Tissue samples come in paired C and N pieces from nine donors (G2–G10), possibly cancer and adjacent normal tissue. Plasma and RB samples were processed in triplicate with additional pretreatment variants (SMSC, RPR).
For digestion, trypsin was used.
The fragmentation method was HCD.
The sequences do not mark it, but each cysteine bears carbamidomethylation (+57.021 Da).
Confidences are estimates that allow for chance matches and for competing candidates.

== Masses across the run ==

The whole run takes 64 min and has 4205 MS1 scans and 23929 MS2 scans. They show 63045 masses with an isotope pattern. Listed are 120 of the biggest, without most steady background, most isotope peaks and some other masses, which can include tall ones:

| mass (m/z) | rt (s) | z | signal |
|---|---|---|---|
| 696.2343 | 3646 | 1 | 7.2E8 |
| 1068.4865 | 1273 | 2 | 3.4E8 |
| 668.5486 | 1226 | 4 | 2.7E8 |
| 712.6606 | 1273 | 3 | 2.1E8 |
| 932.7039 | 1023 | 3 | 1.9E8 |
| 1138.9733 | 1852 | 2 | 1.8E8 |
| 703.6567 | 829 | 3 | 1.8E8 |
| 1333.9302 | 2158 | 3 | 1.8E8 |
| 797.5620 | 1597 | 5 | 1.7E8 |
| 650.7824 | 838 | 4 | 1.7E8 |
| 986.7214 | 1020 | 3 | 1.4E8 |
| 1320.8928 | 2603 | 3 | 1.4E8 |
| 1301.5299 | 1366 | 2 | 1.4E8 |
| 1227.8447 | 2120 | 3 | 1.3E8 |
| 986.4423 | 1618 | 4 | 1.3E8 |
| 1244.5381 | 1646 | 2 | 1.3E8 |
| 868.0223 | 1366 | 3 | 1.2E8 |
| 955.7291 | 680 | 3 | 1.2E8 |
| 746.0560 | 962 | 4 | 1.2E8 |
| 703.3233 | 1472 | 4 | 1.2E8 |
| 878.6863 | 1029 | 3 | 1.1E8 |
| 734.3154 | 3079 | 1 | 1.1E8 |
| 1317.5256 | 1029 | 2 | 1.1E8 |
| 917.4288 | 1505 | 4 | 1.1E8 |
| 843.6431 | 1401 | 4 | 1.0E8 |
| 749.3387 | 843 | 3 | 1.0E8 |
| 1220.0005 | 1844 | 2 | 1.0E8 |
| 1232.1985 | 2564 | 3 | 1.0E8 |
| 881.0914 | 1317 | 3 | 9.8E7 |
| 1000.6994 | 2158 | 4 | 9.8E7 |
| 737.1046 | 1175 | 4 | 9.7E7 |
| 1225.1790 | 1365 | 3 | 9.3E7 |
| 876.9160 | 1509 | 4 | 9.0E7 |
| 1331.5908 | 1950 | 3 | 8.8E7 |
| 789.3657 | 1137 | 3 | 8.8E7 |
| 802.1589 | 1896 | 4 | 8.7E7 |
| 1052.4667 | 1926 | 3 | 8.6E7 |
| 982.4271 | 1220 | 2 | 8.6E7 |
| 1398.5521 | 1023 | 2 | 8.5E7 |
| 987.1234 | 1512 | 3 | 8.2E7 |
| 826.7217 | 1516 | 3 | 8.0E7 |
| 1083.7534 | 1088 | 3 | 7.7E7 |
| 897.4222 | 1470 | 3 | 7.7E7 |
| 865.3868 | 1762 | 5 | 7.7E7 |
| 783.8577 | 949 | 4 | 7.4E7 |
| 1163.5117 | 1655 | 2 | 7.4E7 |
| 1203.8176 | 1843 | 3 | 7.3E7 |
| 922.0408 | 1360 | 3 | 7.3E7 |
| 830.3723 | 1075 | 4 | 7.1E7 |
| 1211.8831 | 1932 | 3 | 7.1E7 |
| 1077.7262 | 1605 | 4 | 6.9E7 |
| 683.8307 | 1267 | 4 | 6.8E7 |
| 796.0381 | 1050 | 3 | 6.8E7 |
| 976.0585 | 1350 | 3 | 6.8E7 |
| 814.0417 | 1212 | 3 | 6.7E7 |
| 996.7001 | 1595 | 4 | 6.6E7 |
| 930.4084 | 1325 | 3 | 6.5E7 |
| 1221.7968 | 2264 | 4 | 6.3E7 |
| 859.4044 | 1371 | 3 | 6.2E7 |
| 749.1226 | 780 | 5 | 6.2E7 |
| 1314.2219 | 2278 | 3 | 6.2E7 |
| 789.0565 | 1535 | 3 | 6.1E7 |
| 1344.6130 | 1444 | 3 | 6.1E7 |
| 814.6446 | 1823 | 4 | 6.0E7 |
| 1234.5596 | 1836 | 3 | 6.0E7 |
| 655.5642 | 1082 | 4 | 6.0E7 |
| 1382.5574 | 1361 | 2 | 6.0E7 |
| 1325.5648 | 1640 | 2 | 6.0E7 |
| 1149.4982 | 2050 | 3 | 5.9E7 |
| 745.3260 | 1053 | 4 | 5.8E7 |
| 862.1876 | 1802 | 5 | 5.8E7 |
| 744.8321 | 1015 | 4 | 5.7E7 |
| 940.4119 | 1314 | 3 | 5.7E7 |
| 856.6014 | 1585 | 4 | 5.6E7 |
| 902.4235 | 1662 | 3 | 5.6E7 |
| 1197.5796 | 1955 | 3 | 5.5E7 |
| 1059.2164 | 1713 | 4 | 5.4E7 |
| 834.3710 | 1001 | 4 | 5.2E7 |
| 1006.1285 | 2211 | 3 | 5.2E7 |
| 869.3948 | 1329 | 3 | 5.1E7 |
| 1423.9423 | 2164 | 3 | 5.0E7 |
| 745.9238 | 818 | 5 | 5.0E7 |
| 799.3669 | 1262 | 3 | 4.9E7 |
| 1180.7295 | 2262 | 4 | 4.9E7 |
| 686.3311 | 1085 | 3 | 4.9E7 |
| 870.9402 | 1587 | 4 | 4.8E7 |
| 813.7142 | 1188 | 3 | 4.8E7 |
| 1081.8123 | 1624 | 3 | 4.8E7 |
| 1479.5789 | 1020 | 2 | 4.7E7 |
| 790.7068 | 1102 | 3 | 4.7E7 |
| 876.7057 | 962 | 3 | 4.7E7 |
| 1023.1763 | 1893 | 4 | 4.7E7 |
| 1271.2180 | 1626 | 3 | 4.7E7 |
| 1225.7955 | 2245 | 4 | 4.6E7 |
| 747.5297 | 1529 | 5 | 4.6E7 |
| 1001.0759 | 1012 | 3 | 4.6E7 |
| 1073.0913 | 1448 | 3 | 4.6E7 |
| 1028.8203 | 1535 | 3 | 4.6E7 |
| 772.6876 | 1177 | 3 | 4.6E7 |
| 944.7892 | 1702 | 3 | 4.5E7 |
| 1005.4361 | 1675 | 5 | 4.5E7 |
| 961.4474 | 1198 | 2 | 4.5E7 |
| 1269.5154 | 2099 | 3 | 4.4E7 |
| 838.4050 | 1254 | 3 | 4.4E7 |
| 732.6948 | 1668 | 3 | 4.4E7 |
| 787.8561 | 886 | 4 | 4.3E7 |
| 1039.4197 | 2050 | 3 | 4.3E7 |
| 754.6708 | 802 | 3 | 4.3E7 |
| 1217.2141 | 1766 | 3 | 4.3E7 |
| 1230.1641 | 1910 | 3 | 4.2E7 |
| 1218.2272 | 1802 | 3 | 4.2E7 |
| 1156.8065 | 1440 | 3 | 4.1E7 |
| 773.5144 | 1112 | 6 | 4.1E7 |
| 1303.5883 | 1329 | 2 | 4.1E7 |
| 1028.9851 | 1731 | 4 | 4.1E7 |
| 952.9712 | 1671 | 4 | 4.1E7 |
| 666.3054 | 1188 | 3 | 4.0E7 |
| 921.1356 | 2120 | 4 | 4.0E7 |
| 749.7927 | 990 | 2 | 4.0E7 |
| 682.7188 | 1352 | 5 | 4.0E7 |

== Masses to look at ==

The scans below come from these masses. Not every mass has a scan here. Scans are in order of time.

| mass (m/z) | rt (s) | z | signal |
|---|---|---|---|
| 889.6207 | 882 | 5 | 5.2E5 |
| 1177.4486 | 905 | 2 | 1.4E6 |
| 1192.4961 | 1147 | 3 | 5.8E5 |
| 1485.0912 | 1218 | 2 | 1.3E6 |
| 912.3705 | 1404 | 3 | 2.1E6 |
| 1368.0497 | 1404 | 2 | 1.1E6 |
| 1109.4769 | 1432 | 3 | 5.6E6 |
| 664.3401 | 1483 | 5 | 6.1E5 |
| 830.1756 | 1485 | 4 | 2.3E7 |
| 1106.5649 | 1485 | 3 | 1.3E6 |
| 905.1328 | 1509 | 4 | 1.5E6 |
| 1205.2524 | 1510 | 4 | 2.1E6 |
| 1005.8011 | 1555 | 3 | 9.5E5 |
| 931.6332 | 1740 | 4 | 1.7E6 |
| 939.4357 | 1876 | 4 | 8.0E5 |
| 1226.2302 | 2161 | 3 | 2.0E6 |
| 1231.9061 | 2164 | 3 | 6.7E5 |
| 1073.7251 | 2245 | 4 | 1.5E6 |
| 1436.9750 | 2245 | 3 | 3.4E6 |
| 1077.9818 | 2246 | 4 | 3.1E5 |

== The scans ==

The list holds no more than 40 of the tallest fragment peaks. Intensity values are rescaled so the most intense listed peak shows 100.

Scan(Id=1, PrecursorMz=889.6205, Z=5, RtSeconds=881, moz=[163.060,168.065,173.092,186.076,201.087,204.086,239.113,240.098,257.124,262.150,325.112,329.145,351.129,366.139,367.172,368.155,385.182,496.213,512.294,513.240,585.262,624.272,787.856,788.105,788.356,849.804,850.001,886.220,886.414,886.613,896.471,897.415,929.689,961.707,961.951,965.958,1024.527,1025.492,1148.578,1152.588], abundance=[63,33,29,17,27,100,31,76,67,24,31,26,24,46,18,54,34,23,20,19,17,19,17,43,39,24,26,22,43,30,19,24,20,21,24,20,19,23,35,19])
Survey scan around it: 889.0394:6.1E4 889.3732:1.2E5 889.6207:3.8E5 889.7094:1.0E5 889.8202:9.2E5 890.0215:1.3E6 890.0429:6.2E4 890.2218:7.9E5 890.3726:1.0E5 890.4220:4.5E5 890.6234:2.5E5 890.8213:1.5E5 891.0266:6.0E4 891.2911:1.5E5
Peak identities:
262.15,y2 +SR
512.29,y4 +HL
896.47,y7 +QQQ
1024.53,y8 +Q
1152.59,y9 +Q
201.09,b2 +AE
329.15,b3 +Q
585.26,b5 +QQ
173.09,a2
886.22,precursor-NH3^5+
886.41,precursor-NH3^5+ M+1
886.61,precursor-NH3^5+ M+2
Proposed peptides:
  AEQQQQQQQQQQQQHQHQQQQQQQQQQQQQQHLSR (low, 60%)
  none of these (low, 40%)

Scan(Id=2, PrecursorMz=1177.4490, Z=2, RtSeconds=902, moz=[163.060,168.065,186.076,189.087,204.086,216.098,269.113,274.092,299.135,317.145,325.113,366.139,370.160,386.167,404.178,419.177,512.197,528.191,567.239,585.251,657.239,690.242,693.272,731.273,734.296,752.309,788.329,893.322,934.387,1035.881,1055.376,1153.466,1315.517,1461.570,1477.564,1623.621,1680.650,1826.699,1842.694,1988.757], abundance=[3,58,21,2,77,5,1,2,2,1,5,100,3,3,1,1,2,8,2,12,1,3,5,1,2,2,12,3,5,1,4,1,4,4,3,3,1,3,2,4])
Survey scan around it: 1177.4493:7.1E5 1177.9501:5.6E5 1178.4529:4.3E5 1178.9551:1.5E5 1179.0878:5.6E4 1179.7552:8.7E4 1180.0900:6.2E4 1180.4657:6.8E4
Peak identities:
1623.62,y15
386.17,b4
731.27,b7 +SEE
1477.56,y14-NH3
Proposed peptides:
  AEQGSEEEGEGEEEEEEGGESK (low, 55%)
  none of these (low, 45%)

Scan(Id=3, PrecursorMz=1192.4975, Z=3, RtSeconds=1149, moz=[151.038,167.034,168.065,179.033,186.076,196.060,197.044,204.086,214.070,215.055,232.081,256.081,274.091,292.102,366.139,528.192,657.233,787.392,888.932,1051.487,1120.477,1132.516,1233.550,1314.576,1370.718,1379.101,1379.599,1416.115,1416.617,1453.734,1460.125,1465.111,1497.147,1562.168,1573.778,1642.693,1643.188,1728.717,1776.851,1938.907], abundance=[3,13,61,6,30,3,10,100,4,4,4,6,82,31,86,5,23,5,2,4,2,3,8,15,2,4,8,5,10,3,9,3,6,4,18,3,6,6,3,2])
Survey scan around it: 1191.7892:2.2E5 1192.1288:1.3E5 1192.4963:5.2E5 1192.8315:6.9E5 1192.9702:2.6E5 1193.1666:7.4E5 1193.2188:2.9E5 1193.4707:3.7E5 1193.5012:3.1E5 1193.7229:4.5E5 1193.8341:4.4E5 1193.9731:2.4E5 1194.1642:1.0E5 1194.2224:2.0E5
Peak identities: nothing assigned
Proposed peptides: none found

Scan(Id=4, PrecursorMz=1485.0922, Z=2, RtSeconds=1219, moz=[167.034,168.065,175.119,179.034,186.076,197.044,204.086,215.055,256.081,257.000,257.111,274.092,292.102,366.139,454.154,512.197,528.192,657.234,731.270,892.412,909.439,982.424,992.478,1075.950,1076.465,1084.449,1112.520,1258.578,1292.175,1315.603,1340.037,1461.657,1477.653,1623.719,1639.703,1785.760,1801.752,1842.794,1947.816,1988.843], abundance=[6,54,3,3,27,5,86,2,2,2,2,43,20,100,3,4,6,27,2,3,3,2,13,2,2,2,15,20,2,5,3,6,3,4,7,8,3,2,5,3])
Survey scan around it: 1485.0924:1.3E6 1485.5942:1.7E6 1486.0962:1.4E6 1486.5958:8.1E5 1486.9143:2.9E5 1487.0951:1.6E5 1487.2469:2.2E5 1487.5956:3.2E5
Peak identities: nothing assigned
Proposed peptides: no reliable match

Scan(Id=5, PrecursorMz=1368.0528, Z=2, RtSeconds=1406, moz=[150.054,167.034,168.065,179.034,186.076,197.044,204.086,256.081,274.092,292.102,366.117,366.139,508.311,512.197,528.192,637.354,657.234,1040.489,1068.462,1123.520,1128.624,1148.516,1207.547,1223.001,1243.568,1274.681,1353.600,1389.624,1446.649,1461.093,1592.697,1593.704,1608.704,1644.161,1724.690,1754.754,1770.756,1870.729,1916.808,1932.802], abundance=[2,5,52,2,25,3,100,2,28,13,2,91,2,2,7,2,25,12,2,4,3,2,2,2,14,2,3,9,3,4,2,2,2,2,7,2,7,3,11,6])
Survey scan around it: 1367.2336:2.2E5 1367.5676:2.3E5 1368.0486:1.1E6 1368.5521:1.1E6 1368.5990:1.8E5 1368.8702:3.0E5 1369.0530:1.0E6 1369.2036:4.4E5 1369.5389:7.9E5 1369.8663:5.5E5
Peak identities:
508.31,y4
637.35,y5 +E
168.07,HexNAc-2H2O oxonium
186.08,HexNAc-H2O oxonium
204.09,HexNAc oxonium
274.09,NeuAc-H2O oxonium
292.10,NeuAc oxonium
366.14,HexHexNAc oxonium
512.20,HexHexNAcFuc oxonium
528.19,Hex2HexNAc oxonium
657.23,HexHexNAcNeuAc oxonium
1040.49,Y0
1243.57,Y1
1389.62,Y1+Fuc
1446.65,Y2
1592.70,Y2+Fuc
1608.70,Y3
1770.76,Y4
1932.80,Y5
1593.70,Y2+Fuc M+1
Proposed peptides:
  N(HexNAc3Hex4Fuc1NeuAc1)SSDETFLK (high, 90%)

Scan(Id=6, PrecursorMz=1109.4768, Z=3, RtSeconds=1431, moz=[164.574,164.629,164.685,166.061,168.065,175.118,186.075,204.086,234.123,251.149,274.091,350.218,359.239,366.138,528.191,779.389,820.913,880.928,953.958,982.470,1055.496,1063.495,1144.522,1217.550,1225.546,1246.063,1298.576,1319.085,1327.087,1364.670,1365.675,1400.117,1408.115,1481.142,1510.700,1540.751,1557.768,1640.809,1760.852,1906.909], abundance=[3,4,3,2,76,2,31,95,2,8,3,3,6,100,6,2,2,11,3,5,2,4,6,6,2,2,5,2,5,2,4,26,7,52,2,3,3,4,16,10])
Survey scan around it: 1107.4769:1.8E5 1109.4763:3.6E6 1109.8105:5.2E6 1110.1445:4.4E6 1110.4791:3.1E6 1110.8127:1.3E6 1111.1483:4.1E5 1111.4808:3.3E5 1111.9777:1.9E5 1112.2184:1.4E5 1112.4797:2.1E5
Peak identities:
175.12,y1 +R
359.24,y3 +AL
251.15,b2 +LH
350.22,b3 +V
1365.68,b14-H2O
168.07,HexNAc-2H2O oxonium
186.08,HexNAc-H2O oxonium
204.09,HexNAc oxonium
366.14,HexHexNAc oxonium
528.19,Hex2HexNAc oxonium
779.39,Y0^2+
880.93,Y1^2+
953.96,Y1+Fuc^2+
982.47,Y2^2+
1055.50,Y2+Fuc^2+
1063.50,Y3^2+
1144.52,Y4^2+
1225.55,Y5^2+
1557.77,Y0
1760.85,Y1
1906.91,Y1+Fuc
Proposed peptides:
  LHVGNYN(HexNAc4Hex5Fuc1)GTAGDALR (high, 90%)

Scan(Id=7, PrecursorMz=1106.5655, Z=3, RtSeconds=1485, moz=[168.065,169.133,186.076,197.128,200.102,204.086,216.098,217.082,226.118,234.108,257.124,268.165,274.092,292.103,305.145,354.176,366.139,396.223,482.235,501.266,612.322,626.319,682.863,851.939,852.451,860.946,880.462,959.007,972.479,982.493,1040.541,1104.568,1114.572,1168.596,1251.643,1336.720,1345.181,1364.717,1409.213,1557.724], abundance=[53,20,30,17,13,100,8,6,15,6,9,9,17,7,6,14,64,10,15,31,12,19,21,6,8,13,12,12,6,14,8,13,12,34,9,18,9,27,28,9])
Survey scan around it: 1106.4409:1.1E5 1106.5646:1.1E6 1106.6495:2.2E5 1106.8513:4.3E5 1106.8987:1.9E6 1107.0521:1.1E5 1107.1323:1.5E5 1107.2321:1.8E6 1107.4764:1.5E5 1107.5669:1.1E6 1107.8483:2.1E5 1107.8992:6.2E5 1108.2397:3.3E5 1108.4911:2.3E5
Peak identities:
234.11,y2 +QS
305.15,y3 +A
501.27,y5 +PV
982.49,y9
880.46,b7
1114.57,b9 +PH
1251.64,b10 +H
626.32,b10^2+
1364.72,b11 +I
682.86,b11^2+
860.95,b15^2+
959.01,b17^2+ +PV
1040.54,b18^2+ +Y
1104.57,b19^2+ +Q
1168.60,b20^2+ +Q
1345.18,b23^2+ +PQQ
1409.21,b24^2+ +Q
216.10,y2-H2O
217.08,y2-NH3
851.94,b15-H2O^2+
1336.72,a11
169.13,int. PV-CO
197.13,int. PV
200.10,int. AQ
226.12,int. QP
257.12,int. QQ
268.17,int. APV
354.18,int. QQP
396.22,int. QPVA
482.24,int. QQQP
Proposed peptides:
  RPLEQQQPHHIPTSAPVYQQPQQQPVAQS (high, 90%)

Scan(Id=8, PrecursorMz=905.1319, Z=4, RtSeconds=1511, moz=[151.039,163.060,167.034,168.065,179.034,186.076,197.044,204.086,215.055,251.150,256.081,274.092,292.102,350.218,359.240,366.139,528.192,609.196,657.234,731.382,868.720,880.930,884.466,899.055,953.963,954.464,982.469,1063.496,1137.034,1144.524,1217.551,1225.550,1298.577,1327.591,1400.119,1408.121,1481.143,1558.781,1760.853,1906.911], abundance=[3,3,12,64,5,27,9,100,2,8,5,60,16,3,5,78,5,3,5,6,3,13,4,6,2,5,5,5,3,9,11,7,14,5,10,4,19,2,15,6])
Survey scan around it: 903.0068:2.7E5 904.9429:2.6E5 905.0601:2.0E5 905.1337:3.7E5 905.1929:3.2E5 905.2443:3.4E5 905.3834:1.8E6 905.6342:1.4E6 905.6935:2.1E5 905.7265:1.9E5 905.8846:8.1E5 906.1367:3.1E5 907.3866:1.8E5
Peak identities:
359.24,y3 +ALR
251.15,b2 +LH
350.22,b3 +V
168.07,HexNAc-2H2O oxonium
186.08,HexNAc-H2O oxonium
204.09,HexNAc oxonium
274.09,NeuAc-H2O oxonium
292.10,NeuAc oxonium
366.14,HexHexNAc oxonium
528.19,Hex2HexNAc oxonium
657.23,HexHexNAcNeuAc oxonium
880.93,Y1^2+
953.96,Y1+Fuc^2+
982.47,Y2^2+
1063.50,Y3^2+
1144.52,Y4^2+
1225.55,Y5^2+
1760.85,Y1
1906.91,Y1+Fuc
954.46,Y1+Fuc^2+ M+1
Proposed peptides:
  LHVGNYN(HexNAc4Hex5Fuc1NeuAc1)GTAGDALR (high, 90%)

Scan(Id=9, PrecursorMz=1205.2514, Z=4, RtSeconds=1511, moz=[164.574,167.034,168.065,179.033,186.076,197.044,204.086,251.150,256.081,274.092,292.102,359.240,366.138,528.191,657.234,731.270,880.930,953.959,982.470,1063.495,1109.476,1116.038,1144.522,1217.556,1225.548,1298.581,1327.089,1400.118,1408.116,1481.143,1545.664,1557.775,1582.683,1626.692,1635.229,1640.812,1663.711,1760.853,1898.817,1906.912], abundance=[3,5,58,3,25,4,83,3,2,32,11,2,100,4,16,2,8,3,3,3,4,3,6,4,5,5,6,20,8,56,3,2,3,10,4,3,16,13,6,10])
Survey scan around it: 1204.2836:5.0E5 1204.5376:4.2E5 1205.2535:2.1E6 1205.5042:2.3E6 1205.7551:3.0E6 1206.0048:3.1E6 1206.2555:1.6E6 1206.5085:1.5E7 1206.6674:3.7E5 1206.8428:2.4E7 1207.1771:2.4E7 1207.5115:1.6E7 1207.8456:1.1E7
Peak identities: nothing assigned
Proposed peptides: no confident match

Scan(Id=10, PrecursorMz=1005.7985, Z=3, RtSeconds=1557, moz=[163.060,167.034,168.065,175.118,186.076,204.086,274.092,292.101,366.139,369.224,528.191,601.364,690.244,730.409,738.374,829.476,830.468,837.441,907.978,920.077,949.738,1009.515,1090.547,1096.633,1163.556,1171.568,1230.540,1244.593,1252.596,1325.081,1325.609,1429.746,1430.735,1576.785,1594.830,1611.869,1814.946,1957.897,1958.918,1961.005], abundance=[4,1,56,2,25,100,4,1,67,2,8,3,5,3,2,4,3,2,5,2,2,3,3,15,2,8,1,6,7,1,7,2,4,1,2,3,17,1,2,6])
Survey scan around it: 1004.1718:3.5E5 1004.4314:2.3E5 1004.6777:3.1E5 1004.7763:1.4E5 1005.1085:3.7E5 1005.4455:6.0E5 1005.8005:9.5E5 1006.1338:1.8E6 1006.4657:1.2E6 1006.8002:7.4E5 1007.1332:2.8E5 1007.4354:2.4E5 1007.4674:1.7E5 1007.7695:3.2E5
Peak identities:
601.36,y6
730.41,y7 +E
829.48,y8 +V
1096.63,y11 +PGI
168.07,HexNAc-2H2O oxonium
186.08,HexNAc-H2O oxonium
204.09,HexNAc oxonium
366.14,HexHexNAc oxonium
528.19,Hex2HexNAc oxonium
907.98,Y1^2+
1009.52,Y2^2+
1090.55,Y3^2+
1171.57,Y4^2+
1252.60,Y5^2+
1611.87,Y0
1814.95,Y1
1961.01,Y1+Fuc
Proposed peptides:
  ANTTQPGIVEGGQVLK plus an N-glycan near 1404 Da; its composition is open (high, 90%)

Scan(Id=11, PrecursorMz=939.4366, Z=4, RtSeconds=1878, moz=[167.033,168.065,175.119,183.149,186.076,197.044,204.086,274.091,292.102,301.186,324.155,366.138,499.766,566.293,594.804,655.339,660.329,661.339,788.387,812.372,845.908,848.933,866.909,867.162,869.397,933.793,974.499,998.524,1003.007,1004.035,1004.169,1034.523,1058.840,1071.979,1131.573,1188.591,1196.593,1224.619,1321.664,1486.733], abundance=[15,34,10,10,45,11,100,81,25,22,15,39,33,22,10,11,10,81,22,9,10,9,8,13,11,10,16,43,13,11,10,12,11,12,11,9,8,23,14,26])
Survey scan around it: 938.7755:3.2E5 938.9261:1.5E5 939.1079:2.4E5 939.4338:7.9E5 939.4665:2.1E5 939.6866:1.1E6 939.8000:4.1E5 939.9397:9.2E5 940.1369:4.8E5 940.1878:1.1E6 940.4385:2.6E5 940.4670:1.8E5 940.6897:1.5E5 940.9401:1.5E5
Peak identities: nothing assigned
Proposed peptides: unassigned

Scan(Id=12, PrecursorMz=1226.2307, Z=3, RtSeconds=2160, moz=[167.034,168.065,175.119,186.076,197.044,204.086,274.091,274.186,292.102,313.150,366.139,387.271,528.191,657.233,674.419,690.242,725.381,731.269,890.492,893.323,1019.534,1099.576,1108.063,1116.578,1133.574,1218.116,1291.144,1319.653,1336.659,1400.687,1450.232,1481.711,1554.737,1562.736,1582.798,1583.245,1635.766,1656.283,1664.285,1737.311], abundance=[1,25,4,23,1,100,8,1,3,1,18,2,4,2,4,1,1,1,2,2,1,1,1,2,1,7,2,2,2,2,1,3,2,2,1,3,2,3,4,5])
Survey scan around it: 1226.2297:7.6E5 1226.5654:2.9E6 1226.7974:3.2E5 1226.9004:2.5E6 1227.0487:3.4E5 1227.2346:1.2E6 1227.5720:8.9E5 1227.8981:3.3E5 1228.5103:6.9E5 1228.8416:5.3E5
Peak identities:
175.12,y1 +R
274.19,y2 +V
387.27,y3 +L
674.42,y6 +STV
890.49,y8 +TD
1019.53,y9 +E
1133.57,y10 +N
725.38,b7
1099.58,b10 +QFV
168.07,HexNAc-2H2O oxonium
186.08,HexNAc-H2O oxonium
204.09,HexNAc oxonium
366.14,HexHexNAc oxonium
528.19,Hex2HexNAc oxonium
1116.58,Y0^2+
1218.12,Y1^2+
1291.14,Y1+Fuc^2+
1319.65,Y2^2+
1400.69,Y3^2+
1481.71,Y4^2+
1562.74,Y5^2+
313.15,int. PTN
Proposed peptides:
  LDAPTNLQFVNETDSTVLVR carrying about 1445 Da of N-glycan of unsettled composition (high, 90%)

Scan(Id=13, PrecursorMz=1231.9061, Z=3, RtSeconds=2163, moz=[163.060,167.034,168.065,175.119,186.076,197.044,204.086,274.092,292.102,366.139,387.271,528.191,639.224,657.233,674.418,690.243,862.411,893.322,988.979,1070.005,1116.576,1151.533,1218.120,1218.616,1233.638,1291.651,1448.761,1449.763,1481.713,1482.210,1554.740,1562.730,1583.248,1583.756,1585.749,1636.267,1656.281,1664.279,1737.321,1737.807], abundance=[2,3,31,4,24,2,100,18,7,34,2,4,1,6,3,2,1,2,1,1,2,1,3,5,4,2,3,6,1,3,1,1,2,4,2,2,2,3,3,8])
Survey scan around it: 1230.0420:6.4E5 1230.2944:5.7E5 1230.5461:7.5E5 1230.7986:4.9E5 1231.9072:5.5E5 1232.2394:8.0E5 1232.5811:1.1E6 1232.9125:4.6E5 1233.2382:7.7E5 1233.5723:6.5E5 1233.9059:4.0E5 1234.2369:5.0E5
Peak identities: nothing assigned
Proposed peptides: no reliable match

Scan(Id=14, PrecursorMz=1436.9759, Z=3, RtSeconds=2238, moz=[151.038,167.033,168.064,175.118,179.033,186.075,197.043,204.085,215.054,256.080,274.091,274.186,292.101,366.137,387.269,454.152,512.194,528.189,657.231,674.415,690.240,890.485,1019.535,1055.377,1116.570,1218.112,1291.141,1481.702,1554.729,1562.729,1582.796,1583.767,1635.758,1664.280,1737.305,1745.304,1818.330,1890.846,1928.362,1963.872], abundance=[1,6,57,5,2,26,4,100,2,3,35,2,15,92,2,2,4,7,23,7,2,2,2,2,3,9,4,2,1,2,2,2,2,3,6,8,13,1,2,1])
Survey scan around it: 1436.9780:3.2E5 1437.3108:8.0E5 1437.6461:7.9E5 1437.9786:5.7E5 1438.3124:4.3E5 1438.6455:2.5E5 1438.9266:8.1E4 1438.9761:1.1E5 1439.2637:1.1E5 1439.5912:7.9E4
Peak identities:
175.12,y1 +R
274.19,y2 +V
387.27,y3 +L
674.42,y6 +STV
890.49,y8 +TD
1019.54,y9 +E
168.06,HexNAc-2H2O oxonium
186.08,HexNAc-H2O oxonium
204.09,HexNAc oxonium
366.14,HexHexNAc oxonium
512.19,HexHexNAcFuc oxonium
528.19,Hex2HexNAc oxonium
1218.11,Y1^2+
1291.14,Y1+Fuc^2+
1481.70,Y4^2+
1562.73,Y5^2+
Proposed peptides:
  LDAPTNLQFVNETDSTVLVR, glycosylated (about 2077 Da of glycan, composition uncertain) (high, 90%)

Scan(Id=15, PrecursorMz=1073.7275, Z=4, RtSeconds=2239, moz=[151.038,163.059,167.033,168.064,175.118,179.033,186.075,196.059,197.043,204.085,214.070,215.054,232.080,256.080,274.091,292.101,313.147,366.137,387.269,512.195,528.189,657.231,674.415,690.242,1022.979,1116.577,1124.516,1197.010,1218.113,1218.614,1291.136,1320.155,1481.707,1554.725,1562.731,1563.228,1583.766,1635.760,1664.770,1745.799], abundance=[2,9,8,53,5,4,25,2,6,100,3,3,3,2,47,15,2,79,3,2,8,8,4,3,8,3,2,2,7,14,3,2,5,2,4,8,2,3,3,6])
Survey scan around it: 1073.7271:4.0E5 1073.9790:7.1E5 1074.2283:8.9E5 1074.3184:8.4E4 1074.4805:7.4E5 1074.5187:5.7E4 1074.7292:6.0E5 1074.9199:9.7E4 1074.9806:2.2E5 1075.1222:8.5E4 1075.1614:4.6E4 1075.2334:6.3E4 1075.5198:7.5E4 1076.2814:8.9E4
Peak identities: nothing assigned
Proposed peptides: unknown

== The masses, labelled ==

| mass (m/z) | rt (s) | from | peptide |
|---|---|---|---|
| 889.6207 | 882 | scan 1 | AEQQQQQQQQQQQQHQHQQQQQQQQQQQQQQHLSR (uncertain) |
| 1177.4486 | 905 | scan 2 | AEQGSEEEGEGEEEEEEGGESK (uncertain) |
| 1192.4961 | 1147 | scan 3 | unassigned |
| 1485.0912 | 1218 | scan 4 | unassigned |
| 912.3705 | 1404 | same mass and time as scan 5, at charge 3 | N(HexNAc3Hex4Fuc1NeuAc1)SSDETFLK |
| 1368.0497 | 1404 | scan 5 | N(HexNAc3Hex4Fuc1NeuAc1)SSDETFLK |
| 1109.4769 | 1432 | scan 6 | LHVGNYN(HexNAc4Hex5Fuc1)GTAGDALR |
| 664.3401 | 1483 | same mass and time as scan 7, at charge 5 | RPLEQQQPHHIPTSAPVYQQPQQQPVAQS |
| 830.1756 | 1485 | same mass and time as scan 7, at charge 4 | RPLEQQQPHHIPTSAPVYQQPQQQPVAQS |
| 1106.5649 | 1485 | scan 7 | RPLEQQQPHHIPTSAPVYQQPQQQPVAQS |
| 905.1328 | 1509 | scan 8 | LHVGNYN(HexNAc4Hex5Fuc1NeuAc1)GTAGDALR |
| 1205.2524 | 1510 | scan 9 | unassigned |
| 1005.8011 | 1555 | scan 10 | ANTTQPGIVEGGQVLK carrying about 1404 Da of N-glycan of unsettled composition |
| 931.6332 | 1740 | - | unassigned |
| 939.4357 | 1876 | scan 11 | unassigned |
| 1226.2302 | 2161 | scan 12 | LDAPTNLQFVNETDSTVLVR carrying about 1445 Da of N-glycan of unsettled composition |
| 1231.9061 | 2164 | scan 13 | unassigned |
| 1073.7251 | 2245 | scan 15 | unassigned |
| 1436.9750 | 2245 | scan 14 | LDAPTNLQFVNETDSTVLVR with an N-glycan of about 2077 Da, composition not settled |
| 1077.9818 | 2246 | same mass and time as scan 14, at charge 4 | LDAPTNLQFVNETDSTVLVR plus an N-glycan near 2077 Da; its composition is open |